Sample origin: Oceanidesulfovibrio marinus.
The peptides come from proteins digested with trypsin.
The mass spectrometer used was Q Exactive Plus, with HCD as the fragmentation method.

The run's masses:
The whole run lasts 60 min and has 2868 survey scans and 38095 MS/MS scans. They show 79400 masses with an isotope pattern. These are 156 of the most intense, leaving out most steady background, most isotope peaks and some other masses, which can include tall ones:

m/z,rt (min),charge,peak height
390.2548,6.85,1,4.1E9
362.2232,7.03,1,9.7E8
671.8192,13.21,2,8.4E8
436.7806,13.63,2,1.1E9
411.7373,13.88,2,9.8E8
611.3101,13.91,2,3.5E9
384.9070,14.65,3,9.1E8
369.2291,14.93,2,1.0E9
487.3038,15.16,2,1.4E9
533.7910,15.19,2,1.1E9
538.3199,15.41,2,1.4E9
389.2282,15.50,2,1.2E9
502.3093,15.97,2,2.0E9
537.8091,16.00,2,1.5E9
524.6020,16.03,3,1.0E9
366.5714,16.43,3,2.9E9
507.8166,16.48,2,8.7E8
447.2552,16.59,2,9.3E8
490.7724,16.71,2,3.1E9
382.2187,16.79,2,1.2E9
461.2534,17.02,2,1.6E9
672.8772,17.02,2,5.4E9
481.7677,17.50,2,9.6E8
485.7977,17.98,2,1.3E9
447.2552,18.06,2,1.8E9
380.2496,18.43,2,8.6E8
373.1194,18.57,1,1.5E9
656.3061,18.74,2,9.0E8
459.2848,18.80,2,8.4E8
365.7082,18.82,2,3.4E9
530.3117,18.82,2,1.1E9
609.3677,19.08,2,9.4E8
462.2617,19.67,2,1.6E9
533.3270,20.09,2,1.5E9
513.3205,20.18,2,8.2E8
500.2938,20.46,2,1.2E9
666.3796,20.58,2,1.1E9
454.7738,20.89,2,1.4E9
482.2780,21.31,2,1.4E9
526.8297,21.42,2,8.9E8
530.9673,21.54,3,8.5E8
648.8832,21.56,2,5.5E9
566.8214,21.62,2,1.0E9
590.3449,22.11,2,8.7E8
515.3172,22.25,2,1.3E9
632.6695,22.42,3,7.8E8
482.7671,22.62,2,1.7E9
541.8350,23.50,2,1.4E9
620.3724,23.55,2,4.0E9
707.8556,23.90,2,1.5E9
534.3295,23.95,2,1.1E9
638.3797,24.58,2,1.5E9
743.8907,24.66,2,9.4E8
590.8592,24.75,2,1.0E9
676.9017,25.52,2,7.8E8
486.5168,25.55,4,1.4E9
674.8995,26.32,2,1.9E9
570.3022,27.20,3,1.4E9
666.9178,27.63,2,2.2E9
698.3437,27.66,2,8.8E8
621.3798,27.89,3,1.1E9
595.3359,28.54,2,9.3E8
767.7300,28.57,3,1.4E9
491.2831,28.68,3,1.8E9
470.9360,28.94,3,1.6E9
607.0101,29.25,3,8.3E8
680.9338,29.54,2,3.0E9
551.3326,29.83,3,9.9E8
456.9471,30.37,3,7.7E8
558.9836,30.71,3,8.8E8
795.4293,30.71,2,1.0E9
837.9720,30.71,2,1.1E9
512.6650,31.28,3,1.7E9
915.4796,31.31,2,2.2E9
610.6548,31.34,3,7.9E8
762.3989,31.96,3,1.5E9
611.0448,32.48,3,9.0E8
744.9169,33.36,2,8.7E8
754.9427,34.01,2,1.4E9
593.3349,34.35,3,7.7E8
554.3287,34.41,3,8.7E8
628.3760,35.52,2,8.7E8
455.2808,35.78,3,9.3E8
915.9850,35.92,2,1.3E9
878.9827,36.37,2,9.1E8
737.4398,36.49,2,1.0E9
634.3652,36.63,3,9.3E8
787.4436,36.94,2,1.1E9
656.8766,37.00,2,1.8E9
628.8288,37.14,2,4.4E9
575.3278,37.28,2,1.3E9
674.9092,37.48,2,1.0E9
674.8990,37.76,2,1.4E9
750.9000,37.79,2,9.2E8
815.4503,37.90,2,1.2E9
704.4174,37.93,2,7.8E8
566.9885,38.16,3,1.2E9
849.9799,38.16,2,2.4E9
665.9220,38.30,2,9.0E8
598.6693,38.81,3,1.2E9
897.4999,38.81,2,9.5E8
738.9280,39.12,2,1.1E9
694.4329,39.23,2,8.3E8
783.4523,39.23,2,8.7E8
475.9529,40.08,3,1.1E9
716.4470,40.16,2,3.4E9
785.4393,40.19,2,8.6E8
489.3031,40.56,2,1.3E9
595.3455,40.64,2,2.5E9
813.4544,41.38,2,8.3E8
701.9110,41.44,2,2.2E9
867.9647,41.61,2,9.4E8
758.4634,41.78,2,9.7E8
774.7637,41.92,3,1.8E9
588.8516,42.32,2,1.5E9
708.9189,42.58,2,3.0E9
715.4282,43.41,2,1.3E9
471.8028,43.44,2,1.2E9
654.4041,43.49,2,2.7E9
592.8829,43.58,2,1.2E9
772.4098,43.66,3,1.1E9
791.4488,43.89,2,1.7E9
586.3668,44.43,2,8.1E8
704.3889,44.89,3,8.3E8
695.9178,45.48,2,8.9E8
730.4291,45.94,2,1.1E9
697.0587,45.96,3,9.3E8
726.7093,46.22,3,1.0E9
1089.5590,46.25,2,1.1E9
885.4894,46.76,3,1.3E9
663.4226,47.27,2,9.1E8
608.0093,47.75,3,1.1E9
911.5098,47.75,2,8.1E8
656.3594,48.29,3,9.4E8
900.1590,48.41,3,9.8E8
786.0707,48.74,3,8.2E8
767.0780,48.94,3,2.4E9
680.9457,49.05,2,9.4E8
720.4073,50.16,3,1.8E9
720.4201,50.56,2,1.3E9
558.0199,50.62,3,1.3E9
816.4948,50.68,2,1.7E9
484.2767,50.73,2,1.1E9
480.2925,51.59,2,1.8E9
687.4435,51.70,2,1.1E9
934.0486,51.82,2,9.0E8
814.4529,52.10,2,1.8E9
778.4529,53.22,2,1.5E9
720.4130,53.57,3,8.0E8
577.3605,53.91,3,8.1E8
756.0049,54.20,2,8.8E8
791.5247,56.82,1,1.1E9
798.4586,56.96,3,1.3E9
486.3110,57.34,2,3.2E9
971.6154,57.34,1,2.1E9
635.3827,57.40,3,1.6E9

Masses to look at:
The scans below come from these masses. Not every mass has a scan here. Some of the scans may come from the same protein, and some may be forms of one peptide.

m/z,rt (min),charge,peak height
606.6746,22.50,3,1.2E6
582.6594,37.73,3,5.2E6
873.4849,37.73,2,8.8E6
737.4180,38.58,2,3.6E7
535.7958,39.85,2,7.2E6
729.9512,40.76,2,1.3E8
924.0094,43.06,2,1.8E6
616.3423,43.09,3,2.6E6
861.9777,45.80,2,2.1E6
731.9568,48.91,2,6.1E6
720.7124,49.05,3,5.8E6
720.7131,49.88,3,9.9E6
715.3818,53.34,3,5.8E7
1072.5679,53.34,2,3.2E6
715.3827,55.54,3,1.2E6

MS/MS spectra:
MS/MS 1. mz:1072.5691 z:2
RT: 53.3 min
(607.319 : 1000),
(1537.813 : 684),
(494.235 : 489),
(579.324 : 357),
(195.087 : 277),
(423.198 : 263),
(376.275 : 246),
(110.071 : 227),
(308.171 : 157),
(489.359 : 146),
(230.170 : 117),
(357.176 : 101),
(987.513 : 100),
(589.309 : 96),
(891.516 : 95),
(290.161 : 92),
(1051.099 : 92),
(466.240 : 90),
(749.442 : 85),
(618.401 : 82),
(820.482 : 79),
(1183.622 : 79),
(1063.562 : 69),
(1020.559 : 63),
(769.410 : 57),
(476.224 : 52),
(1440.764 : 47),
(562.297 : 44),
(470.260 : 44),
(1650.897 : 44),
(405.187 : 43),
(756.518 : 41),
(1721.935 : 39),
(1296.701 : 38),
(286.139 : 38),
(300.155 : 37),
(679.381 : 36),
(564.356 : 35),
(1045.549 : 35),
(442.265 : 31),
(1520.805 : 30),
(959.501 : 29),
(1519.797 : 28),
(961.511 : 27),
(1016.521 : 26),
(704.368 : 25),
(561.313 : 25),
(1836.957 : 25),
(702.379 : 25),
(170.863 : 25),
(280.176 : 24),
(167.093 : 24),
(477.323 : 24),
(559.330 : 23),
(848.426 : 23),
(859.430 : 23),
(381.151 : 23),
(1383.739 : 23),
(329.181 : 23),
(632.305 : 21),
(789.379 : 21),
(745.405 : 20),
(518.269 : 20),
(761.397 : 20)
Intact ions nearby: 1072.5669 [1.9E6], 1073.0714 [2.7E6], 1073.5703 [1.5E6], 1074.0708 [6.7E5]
Sequences that fit:
- HGIDALPGSLYEAAMELK[TMT6plex], probability 99%
Protein: Glutamine synthetase (DQK91_03950, A0A6P1ZJN8)
Assignments:
110.071 → imm H
167.093 → a2
195.087 → b2
230.170 → cleaved tag
280.176 → a3
286.139 → internal GID
290.161 → b3-H2O
300.155 → internal IDA
308.171 → b3
357.176 → internal GIDA
376.275 → y1
405.187 → b4-H2O
423.198 → b4
466.240 → a5
476.224 → b5-H2O
489.359 → y2
494.235 → b5
579.324 → a6
589.309 → b6-H2O
607.319 → b6
618.401 → y3
704.368 → b7
749.442 → y4
761.397 → b8
769.410 → y12++
820.482 → y5
848.426 → b9
891.516 → y6
961.511 → b10
1020.559 → y7
1063.562 → p-H2O++
1183.622 → y8
1296.701 → y9
1383.739 → y10
1440.764 → y11
1519.797 → y12-H2O
1520.805 → y12-H2O iso1
1537.813 → y12
1650.897 → y13
1721.935 → y14
1836.957 → y15

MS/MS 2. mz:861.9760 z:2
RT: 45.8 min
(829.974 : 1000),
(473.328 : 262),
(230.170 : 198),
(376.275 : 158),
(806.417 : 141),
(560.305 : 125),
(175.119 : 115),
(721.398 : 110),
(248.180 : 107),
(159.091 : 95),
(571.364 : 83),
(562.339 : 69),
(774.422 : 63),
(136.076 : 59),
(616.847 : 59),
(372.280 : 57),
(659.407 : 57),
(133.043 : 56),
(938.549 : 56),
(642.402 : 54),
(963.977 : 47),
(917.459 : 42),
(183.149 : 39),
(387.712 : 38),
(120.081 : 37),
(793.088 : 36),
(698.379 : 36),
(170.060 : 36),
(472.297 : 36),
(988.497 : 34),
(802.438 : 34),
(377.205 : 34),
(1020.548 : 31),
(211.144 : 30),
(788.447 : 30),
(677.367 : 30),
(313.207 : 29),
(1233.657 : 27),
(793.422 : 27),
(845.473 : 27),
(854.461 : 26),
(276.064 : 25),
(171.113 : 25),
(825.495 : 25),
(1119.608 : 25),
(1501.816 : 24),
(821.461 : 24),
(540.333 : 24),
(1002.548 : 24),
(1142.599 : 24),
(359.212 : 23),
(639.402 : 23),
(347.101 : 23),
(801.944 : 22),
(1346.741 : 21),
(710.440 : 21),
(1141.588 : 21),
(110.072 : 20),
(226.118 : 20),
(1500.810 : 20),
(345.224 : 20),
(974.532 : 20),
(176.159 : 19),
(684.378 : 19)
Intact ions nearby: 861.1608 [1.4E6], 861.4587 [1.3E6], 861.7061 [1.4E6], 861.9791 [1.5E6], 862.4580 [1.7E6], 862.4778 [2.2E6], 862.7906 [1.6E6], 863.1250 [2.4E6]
Sequences that fit:
- [TMT6plex]-M[Oxidation]INVALDQFTAVR, probability 85%
Protein: Translocation and assembly module TamB C-terminal domain-containing protein (E8L03_14915, A0ABX6NHN5)
Assignments:
120.081 → imm F
175.119 → y1
230.170 → cleaved tag
345.224 → y3
377.205 → b1
540.333 → b3-CH4SO
560.305 → y10++
639.402 → b4-CH4SO
710.440 → b5-CH4SO
721.398 → y6
829.974 → p-CH4SO++
938.549 → b7-CH4SO
1002.548 → b7
1020.548 → y9
1119.608 → y10
1233.657 → y11
1346.741 → y12

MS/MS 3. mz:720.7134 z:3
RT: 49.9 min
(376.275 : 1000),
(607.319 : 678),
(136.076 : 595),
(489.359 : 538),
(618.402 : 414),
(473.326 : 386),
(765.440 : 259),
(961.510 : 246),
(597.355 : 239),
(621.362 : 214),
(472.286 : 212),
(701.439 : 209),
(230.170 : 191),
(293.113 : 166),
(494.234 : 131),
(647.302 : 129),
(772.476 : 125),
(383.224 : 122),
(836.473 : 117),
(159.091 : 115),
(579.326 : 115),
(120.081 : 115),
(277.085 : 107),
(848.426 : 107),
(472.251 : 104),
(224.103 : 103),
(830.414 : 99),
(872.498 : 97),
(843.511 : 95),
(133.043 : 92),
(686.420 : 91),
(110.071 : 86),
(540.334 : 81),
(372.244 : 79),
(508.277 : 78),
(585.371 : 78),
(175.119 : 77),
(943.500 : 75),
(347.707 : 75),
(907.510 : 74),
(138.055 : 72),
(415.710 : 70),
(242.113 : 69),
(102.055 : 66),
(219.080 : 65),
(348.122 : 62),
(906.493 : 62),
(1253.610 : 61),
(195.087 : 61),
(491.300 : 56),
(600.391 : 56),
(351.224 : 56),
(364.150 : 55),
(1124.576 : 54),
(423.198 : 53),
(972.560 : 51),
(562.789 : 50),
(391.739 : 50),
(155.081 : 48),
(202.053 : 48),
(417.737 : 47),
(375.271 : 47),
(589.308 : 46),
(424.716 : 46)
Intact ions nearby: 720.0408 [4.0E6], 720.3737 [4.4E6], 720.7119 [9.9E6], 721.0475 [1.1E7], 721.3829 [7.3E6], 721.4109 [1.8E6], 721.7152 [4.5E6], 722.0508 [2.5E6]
Against scan 1, this peptide measures about 15.99 Da heavier. Recurring here: that scan's b4, b5, b6, b9, b10, y1, y2 and y3. Shifted by that mass: that scan's y4 to 765.440, y5 to 836.473, y6 to 907.510.
Sequences that fit:
- HGIDALPGSLYEAAM[Oxidation]ELK[TMT6plex], probability 99%
Protein: Glutamine synthetase (DQK91_03950, A0A6P1ZJN8)
Assignments:
102.055 → imm E
110.071 → imm H
136.076 → imm Y
155.081 → internal PG
195.087 → b2
219.080 → internal AM[Oxidation]
224.103 → internal PGS-H2O
230.170 → cleaved tag
242.113 → internal PGS
277.085 → internal M[Oxidation]E
293.113 → internal YE
348.122 → internal AM[Oxidation]E
351.224 → y4-CH4SO++
364.150 → internal YEA
376.275 → y1
383.224 → y4++
415.710 → b9-H2O++
423.198 → b4
424.716 → b9++
472.251 → b10-H2O++
489.359 → y2
494.234 → b5
562.789 → b11++
579.326 → a6
589.308 → b6-H2O
600.391 → y3-H2O
607.319 → b6
618.402 → y3
647.302 → internal PGSLYE
701.439 → y4-CH4SO
765.440 → y4
772.476 → y5-CH4SO
830.414 → b9-H2O
836.473 → y5
843.511 → y6-CH4SO
848.426 → b9
907.510 → y6
943.500 → b10-H2O
961.510 → b10
972.560 → y7-CH4SO
1124.576 → b11
1253.610 → b12

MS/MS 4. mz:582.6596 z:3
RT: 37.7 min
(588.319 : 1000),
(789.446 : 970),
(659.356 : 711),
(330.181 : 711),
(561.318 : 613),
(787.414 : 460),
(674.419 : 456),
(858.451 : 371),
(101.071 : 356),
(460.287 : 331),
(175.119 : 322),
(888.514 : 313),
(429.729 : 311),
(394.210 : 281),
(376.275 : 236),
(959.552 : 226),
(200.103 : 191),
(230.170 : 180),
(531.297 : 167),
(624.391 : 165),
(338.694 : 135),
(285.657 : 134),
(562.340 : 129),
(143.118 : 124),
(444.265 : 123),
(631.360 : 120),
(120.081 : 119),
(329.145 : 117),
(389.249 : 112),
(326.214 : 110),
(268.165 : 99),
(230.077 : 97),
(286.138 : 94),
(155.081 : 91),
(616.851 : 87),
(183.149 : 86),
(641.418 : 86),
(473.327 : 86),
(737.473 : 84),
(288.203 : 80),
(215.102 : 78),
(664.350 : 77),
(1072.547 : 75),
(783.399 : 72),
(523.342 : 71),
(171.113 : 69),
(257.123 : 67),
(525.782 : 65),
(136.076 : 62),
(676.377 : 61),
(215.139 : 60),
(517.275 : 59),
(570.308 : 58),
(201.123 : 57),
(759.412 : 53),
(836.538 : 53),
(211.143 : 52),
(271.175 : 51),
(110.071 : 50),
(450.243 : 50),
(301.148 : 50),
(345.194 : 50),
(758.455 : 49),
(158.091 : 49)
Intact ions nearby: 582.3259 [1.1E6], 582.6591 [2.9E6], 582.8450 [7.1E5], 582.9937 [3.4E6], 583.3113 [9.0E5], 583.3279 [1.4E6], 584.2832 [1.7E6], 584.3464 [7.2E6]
Sequences that fit:
- [TMT6plex]-DVSGAQAVDLTATLR, probability 99%
Protein: Translocation and assembly module TamB C-terminal domain-containing protein (E8L03_14915, A0ABX6NHN5)
Assignments:
101.071 → imm Q
143.118 → internal AV-CO
158.091 → y1-NH3
171.113 → internal AV
175.119 → y1
200.103 → internal AQ
215.102 → internal VD
215.139 → internal LT
230.170 → cleaved tag
257.123 → internal GAQ
271.175 → y2-NH3
286.138 → internal AVD
288.203 → y2
345.194 → b1
389.249 → y3
444.265 → b2
460.287 → y4
531.297 → b3
570.308 → b4-H2O
588.319 → b4
631.360 → a5
659.356 → b5
674.419 → y6
787.414 → b6
789.446 → y7
858.451 → b7
888.514 → y8
959.552 → y9
1072.547 → b9

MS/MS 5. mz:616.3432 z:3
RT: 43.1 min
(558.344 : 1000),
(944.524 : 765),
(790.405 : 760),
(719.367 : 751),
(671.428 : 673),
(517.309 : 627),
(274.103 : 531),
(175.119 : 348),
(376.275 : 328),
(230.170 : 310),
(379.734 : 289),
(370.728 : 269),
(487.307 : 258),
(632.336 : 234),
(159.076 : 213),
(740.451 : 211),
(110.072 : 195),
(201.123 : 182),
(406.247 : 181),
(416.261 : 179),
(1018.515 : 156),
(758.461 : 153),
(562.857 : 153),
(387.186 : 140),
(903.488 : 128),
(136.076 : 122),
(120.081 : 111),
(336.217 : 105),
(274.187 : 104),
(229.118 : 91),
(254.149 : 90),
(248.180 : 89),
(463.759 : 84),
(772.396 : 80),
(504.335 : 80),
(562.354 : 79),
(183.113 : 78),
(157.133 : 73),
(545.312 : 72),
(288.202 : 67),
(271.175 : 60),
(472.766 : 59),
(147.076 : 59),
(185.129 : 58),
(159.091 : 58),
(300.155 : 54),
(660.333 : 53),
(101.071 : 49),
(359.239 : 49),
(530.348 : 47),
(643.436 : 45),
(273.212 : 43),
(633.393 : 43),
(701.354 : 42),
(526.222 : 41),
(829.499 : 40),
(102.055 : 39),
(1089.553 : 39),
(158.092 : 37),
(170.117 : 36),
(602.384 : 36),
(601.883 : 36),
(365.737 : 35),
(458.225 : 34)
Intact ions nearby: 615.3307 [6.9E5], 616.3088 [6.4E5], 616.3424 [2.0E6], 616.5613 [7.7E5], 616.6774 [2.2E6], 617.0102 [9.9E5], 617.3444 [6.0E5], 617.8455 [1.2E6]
Sequences that fit:
- [TMT6plex]-GSLALSADLASDTGALR, probability 99%
Protein: Translocation and assembly module TamB C-terminal domain-containing protein (E8L03_14915, A0ABX6NHN5)
Assignments:
157.133 → internal LA-CO
158.092 → y1-NH3
159.076 → internal SA
175.119 → y1
183.113 → internal SL-H2O
185.129 → internal LA
201.123 → internal SL
229.118 → internal DL
230.170 → cleaved tag
271.175 → y2-NH3
274.103 → internal SAD
288.202 → y2
300.155 → internal ADL
359.239 → y3
387.186 → internal LSAD
416.261 → y4
487.307 → b3
517.309 → y5
530.348 → a4
558.344 → b4
632.336 → y6
643.436 → a5
671.428 → b5
701.354 → y7-H2O
719.367 → y7
740.451 → b6-H2O
758.461 → b6
772.396 → y8-H2O
790.405 → y8
829.499 → b7
903.488 → y9
944.524 → b8
1018.515 → y10
1089.553 → y11

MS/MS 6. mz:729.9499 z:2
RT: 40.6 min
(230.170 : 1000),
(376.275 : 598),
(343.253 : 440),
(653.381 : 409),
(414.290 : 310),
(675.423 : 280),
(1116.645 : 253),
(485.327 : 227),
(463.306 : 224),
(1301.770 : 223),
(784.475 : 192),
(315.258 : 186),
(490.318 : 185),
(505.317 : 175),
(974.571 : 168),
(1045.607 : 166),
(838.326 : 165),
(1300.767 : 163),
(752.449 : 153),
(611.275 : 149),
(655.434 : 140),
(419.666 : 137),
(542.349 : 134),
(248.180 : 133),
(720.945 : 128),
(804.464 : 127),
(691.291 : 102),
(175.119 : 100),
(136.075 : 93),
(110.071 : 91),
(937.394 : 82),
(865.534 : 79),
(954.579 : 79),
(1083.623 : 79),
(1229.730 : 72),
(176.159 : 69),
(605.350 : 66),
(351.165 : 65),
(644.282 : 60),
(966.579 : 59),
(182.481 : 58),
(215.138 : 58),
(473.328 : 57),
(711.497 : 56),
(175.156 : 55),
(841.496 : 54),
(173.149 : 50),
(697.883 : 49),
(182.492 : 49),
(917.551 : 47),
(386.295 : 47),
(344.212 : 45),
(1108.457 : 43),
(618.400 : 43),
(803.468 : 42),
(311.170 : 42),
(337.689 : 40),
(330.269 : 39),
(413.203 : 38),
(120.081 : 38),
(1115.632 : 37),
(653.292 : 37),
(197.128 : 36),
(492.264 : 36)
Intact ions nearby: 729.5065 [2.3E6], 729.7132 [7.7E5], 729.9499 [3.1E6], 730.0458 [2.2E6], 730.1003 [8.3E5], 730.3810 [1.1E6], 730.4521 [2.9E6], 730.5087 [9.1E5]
Sequences that fit:
- [TMT6plex]-LAAGLEGIEK[TMT6plex], probability 99%
Protein: Glutamine synthetase (DQK91_03950, A0A6P1ZJN8)
Assignments:
230.170 → cleaved tag
315.258 → a1
343.253 → b1
376.275 → y1
386.295 → a2
414.290 → b2
485.327 → b3
505.317 → y2
542.349 → b4
618.400 → y3
655.434 → b5
675.423 → y4
720.945 → p-H2O++
784.475 → b6
804.464 → y5
841.496 → b7
917.551 → y6
954.579 → b8
974.571 → y7
1045.607 → y8
1083.623 → b9
1116.645 → y9

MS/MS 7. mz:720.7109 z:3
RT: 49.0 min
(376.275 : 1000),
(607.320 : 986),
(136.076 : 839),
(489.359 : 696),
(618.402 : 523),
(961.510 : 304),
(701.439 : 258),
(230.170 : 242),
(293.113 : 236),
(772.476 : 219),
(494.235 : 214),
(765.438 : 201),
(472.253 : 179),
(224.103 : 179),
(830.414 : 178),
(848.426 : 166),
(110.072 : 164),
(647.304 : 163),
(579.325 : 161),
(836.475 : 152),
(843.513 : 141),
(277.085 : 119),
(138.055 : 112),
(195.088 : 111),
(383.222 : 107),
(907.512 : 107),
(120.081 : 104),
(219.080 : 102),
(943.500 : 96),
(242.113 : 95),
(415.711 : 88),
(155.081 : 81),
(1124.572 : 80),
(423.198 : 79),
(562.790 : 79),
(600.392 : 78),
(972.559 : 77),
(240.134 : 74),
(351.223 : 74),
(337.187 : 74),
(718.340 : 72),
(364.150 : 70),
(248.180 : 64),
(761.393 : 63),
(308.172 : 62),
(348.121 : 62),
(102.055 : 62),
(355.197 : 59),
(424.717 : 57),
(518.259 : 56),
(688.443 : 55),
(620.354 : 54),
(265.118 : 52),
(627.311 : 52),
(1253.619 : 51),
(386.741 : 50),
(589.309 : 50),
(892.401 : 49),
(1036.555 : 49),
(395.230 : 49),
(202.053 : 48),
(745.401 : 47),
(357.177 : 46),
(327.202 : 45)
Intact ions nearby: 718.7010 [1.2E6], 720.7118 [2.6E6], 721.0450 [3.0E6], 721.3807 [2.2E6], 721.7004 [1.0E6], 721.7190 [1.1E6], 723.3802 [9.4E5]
Same precursor as scan 3. Recurring here: scan 3's b12, y1, y2, y3, y4, y4++, y5 and y6.
Sequences that fit:
- HGIDALPGSLYEAAM[Oxidation]ELK[TMT6plex], probability 99%
Protein: Glutamine synthetase (DQK91_03950, A0A6P1ZJN8)
Assignments:
102.055 → imm E
110.072 → imm H
136.076 → imm Y
155.081 → internal PG
195.088 → b2
219.080 → internal AM[Oxidation]
224.103 → internal PGS-H2O
230.170 → cleaved tag
242.113 → internal PGS
265.118 → internal YE-CO
277.085 → internal M[Oxidation]E
293.113 → internal YE
308.172 → b3
348.121 → internal AM[Oxidation]E
351.223 → y4-CH4SO++
355.197 → internal LPGS
357.177 → internal GIDA
364.150 → internal YEA
376.275 → y1
383.222 → y4++
415.711 → b9-H2O++
423.198 → b4
424.717 → b9++
472.253 → b10-H2O++
489.359 → y2
494.235 → b5
518.259 → internal PGSLY
562.790 → b11++
579.325 → a6
589.309 → b6-H2O
600.392 → y3-H2O
607.320 → b6
618.402 → y3
627.311 → b12++
647.304 → internal PGSLYE
701.439 → y4-CH4SO
761.393 → b8
765.438 → y4
772.476 → y5-CH4SO
830.414 → b9-H2O
836.475 → y5
843.513 → y6-CH4SO
848.426 → b9
907.512 → y6
943.500 → b10-H2O
961.510 → b10
972.559 → y7-CH4SO
1036.555 → y7
1124.572 → b11
1253.619 → b12

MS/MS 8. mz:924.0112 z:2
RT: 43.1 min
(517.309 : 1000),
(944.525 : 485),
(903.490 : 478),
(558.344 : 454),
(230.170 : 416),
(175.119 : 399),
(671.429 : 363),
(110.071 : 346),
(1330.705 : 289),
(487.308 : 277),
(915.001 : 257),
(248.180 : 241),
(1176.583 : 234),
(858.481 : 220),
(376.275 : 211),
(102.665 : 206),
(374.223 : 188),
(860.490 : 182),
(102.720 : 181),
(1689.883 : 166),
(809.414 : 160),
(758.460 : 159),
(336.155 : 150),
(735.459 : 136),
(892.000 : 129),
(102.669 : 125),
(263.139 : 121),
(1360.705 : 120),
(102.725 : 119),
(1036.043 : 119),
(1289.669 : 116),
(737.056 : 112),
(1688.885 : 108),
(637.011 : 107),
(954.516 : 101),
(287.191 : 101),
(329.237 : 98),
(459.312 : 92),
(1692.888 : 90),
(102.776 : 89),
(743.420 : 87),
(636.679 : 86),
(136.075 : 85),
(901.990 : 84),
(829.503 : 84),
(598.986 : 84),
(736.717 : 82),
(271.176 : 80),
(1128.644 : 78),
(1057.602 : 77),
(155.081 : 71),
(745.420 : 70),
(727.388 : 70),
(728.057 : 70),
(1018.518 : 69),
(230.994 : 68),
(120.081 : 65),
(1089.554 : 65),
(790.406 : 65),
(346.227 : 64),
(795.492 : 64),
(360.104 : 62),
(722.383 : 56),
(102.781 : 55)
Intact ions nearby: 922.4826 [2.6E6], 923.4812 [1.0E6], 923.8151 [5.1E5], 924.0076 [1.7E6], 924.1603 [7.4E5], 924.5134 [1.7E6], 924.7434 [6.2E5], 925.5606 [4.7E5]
The same neutral mass as scan 5, at another charge and at about the same time. The peaks in common include that scan's b7, b8, y1, y5, y8, y9, y10 and y11.
Sequences that fit:
- [TMT6plex]-GSLALSADLASDTGALR, probability 99%
Protein: Translocation and assembly module TamB C-terminal domain-containing protein (E8L03_14915, A0ABX6NHN5)
Assignments:
175.119 → y1
230.170 → cleaved tag
271.176 → y2-NH3
287.191 → b1
346.227 → a2
374.223 → b2
459.312 → a3
487.308 → b3
517.309 → y5
558.344 → b4
671.429 → b5
758.460 → b6
790.406 → y8
829.503 → b7
903.490 → y9
915.001 → p-H2O++
944.525 → b8
1018.518 → y10
1057.602 → b9
1089.554 → y11
1128.644 → b10
1176.583 → y12
1289.669 → y13
1330.705 → b12
1360.705 → y14

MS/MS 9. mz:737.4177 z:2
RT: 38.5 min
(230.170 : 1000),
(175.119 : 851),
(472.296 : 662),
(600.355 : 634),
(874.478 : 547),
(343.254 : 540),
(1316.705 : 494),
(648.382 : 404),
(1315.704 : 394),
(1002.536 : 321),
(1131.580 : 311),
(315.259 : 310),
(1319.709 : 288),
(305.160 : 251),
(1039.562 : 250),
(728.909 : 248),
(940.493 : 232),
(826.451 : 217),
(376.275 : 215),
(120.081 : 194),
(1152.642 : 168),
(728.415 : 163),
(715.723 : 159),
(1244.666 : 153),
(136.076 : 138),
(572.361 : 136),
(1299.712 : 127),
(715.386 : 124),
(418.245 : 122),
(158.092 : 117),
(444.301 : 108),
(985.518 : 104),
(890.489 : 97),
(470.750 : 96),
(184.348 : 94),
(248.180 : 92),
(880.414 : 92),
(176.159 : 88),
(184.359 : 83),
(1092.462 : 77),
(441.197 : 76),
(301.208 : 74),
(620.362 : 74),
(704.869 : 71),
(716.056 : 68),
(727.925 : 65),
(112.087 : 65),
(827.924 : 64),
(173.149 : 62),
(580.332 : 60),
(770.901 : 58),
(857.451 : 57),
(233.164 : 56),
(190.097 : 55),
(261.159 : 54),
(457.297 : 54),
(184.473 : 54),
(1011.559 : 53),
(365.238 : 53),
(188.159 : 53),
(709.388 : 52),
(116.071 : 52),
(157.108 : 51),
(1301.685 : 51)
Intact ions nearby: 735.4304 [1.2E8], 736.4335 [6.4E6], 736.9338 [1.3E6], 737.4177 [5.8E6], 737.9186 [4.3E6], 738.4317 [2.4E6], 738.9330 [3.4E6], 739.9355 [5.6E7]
Sequences that fit:
- [TMT6plex]-LEQPEGGVLFR, probability 99%
Protein: Translocation and assembly module TamB C-terminal domain-containing protein (E8L03_14915, A0ABX6NHN5)
Assignments:
112.087 → imm R-NH3
120.081 → imm F
157.108 → y1-H2O
158.092 → y1-NH3
175.119 → y1
230.170 → cleaved tag
233.164 → internal LF-CO
261.159 → internal LF
305.160 → y2-NH3
315.259 → a1
343.254 → b1
418.245 → y3-NH3
444.301 → a2
472.296 → b2
572.361 → a3
600.355 → b3
648.382 → y6
728.415 → p-H2O++
728.909 → p-NH3++
826.451 → b5
857.451 → y8-NH3
874.478 → y8
940.493 → b7
985.518 → y9-NH3
1002.536 → y9
1039.562 → b8
1131.580 → y10
1152.642 → b9
1299.712 → b10

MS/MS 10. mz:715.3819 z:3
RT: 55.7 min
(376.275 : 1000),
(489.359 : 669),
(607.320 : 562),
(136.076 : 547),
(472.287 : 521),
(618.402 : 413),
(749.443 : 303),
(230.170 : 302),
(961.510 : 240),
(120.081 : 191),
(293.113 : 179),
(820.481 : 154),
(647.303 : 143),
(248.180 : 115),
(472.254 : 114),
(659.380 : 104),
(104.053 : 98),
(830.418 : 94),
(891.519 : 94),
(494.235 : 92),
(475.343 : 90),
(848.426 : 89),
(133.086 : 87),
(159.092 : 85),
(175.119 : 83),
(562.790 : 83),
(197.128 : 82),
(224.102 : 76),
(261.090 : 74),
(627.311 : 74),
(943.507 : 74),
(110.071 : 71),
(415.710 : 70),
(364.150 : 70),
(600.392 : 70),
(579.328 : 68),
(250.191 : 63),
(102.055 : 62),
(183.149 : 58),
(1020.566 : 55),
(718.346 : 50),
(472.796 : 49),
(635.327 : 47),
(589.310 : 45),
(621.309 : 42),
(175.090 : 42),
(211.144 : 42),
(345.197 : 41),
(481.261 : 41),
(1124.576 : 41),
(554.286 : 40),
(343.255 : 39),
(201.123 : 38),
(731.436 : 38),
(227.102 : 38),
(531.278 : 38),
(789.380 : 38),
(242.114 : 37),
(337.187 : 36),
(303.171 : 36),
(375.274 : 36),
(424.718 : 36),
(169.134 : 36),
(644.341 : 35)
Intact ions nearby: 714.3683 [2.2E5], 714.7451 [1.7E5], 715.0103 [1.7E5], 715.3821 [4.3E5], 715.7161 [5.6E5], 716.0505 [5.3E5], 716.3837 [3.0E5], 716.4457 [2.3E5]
Same neutral mass as scan 1, in a different charge state, but 2 min later. Shared peaks include scan 1's b10, y1, y2, y3, y4, y5, y6 and y7.
Sequences that fit:
- HGIDALPGSLYEAAMELK[TMT6plex], probability 99%
Protein: Glutamine synthetase (DQK91_03950, A0A6P1ZJN8)
Assignments:
102.055 → imm E
104.053 → imm M
110.071 → imm H
136.076 → imm Y
183.149 → internal LP-CO
201.123 → internal SL
211.144 → internal LP
224.102 → internal PGS-H2O
230.170 → cleaved tag
242.114 → internal PGS
261.090 → internal ME
293.113 → internal YE
364.150 → internal YEA
376.275 → y1
415.710 → b9-H2O++
424.718 → b9++
472.254 → b10-H2O++
481.261 → b10++
489.359 → y2
494.235 → b5
562.790 → b11++
579.328 → a6
589.310 → b6-H2O
600.392 → y3-H2O
607.320 → b6
618.402 → y3
627.311 → b12++
647.303 → internal PGSLYE
731.436 → y4-H2O
749.443 → y4
820.481 → y5
830.418 → b9-H2O
848.426 → b9
891.519 → y6
943.507 → b10-H2O
961.510 → b10
1020.566 → y7
1124.576 → b11

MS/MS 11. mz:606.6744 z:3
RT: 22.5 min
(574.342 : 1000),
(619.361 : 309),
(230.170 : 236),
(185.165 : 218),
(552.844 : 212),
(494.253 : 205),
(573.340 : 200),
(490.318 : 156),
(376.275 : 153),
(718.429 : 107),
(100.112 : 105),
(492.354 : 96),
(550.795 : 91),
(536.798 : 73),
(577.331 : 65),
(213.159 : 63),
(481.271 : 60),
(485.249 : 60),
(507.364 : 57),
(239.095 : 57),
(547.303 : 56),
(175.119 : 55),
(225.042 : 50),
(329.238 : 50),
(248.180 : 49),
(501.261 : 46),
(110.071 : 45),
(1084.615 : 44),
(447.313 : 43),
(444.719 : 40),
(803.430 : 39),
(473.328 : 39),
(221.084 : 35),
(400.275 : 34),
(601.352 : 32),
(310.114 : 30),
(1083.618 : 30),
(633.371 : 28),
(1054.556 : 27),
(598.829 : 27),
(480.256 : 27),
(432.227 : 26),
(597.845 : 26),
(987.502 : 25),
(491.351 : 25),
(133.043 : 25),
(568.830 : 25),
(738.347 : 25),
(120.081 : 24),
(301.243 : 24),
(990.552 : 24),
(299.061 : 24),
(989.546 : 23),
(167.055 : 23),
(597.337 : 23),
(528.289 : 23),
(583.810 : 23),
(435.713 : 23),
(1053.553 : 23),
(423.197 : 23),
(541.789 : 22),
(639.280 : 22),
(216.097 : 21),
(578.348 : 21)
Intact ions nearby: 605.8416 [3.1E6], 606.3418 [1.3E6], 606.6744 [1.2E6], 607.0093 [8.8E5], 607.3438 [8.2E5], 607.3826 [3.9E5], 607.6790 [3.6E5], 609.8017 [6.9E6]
Sequences that fit:
- VLGDHLHTNLVENK[TMT6plex], probability 90%
Protein: Glutamine synthetase (DQK91_03950, A0A6P1ZJN8)
Assignments:
110.071 → imm H
185.165 → a2
213.159 → b2
230.170 → cleaved tag
310.114 → internal GDH
376.275 → y1
423.197 → internal LGDH
485.249 → b9-H2O++
490.318 → y2
494.253 → b9++
541.789 → b10-H2O++
550.795 → b10++
601.352 → y3-H2O
619.361 → y3
718.429 → y4
803.430 → y12++
987.502 → b9

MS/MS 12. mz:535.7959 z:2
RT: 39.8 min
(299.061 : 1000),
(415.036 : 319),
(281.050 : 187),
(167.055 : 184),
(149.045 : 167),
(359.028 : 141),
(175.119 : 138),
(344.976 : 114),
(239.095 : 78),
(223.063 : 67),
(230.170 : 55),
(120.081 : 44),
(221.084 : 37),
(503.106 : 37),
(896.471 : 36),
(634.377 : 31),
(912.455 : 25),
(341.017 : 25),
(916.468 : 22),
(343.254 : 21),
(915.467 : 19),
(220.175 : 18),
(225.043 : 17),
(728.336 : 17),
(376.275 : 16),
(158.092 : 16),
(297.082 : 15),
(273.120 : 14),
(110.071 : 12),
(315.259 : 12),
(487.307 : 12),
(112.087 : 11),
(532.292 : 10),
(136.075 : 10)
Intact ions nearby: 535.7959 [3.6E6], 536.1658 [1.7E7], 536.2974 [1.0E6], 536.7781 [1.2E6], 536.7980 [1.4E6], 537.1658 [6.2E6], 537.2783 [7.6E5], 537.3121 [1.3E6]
Sequences that fit:
- [TMT6plex]-LSGFFDR, probability 90%
Protein: PP-loop superfamily ATP-utilizing enzyme (DQK91_03265, A0A6P1ZKS7)
Assignments:
112.087 → imm R-NH3
120.081 → imm F
158.092 → y1-NH3
175.119 → y1
230.170 → cleaved tag
273.120 → y2-NH3
315.259 → a1
343.254 → b1
487.307 → b3
634.377 → b4
728.336 → y6
896.471 → b6

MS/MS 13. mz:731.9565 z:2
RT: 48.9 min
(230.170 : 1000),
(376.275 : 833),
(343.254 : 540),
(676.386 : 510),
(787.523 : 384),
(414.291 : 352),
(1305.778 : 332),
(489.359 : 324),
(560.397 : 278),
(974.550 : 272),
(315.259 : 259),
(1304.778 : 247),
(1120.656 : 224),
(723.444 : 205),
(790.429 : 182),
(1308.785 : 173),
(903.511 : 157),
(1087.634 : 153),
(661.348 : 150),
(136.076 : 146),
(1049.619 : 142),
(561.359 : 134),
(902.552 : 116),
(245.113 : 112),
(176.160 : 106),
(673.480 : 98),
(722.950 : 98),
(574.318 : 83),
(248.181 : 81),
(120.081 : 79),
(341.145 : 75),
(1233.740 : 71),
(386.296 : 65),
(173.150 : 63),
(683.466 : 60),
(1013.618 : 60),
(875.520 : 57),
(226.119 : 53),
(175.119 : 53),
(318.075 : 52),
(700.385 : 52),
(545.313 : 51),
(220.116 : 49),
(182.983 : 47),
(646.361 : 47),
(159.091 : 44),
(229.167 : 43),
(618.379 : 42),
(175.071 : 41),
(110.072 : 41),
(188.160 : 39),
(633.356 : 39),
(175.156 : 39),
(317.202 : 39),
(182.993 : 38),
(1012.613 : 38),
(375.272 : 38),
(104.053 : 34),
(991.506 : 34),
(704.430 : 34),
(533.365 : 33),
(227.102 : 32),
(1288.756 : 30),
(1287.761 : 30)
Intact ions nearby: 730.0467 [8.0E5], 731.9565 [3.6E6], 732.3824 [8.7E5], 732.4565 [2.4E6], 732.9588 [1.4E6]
Sequences that fit:
- [TMT6plex]-LAFDNLAIK[TMT6plex], probability 99%
Protein: Translocation and assembly module TamB C-terminal domain-containing protein (E8L03_14915, A0ABX6NHN5)
Assignments:
120.081 → imm F
230.170 → cleaved tag
315.259 → a1
343.254 → b1
376.275 → y1
386.296 → a2
414.291 → b2
489.359 → y2
533.365 → a3
560.397 → y3
561.359 → b3
673.480 → y4
676.386 → b4
722.950 → p-H2O++
723.444 → p-NH3++
787.523 → y5
790.429 → b5
875.520 → a6
902.552 → y6
903.511 → b6
974.550 → b7
1049.619 → y7
1087.634 → b8
1120.656 → y8

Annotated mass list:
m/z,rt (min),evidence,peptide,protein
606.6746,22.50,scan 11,VLGDHLHTNLVENK[TMT6plex],Glutamine synthetase (A0A6P1ZJN8)
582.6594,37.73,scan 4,[TMT6plex]-DVSGAQAVDLTATLR,Translocation and assembly module TamB C-terminal domain-containing protein (A0ABX6NHN5)
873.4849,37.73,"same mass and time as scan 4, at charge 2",[TMT6plex]-DVSGAQAVDLTATLR,Translocation and assembly module TamB C-terminal domain-containing protein (A0ABX6NHN5)
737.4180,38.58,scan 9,[TMT6plex]-LEQPEGGVLFR,Translocation and assembly module TamB C-terminal domain-containing protein (A0ABX6NHN5)
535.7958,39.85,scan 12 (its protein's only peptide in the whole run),[TMT6plex]-LSGFFDR,PP-loop superfamily ATP-utilizing enzyme (A0A6P1ZKS7) (rests on one peptide)
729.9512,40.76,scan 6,[TMT6plex]-LAAGLEGIEK[TMT6plex],Glutamine synthetase (A0A6P1ZJN8)
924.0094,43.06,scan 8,[TMT6plex]-GSLALSADLASDTGALR,Translocation and assembly module TamB C-terminal domain-containing protein (A0ABX6NHN5)
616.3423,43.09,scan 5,[TMT6plex]-GSLALSADLASDTGALR,Translocation and assembly module TamB C-terminal domain-containing protein (A0ABX6NHN5)
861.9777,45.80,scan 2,[TMT6plex]-M[Oxidation]INVALDQFTAVR,Translocation and assembly module TamB C-terminal domain-containing protein (A0ABX6NHN5)
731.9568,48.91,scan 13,[TMT6plex]-LAFDNLAIK[TMT6plex],Translocation and assembly module TamB C-terminal domain-containing protein (A0ABX6NHN5)
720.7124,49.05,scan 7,HGIDALPGSLYEAAM[Oxidation]ELK[TMT6plex],Glutamine synthetase (A0A6P1ZJN8)
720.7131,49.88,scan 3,HGIDALPGSLYEAAM[Oxidation]ELK[TMT6plex],Glutamine synthetase (A0A6P1ZJN8)
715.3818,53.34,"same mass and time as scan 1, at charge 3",HGIDALPGSLYEAAMELK[TMT6plex],Glutamine synthetase (A0A6P1ZJN8)
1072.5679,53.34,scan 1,HGIDALPGSLYEAAMELK[TMT6plex],Glutamine synthetase (A0A6P1ZJN8)
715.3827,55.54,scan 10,HGIDALPGSLYEAAMELK[TMT6plex],Glutamine synthetase (A0A6P1ZJN8)

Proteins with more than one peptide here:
- Scans 1, 3, 6, 7, 10 and 11: 3 peptides of Glutamine synthetase (DQK91_03950, A0A6P1ZJN8). These scans cover residues 355-364, 387-404 and 412-425 of its 448 residues.
- Scans 2, 4, 5, 8, 9 and 13: 5 peptides of Translocation and assembly module TamB C-terminal domain-containing protein (E8L03_14915, A0ABX6NHN5). These scans cover residues 391-407, 747-755, 808-822, 906-916 and 1204-1216 of its 1534 residues.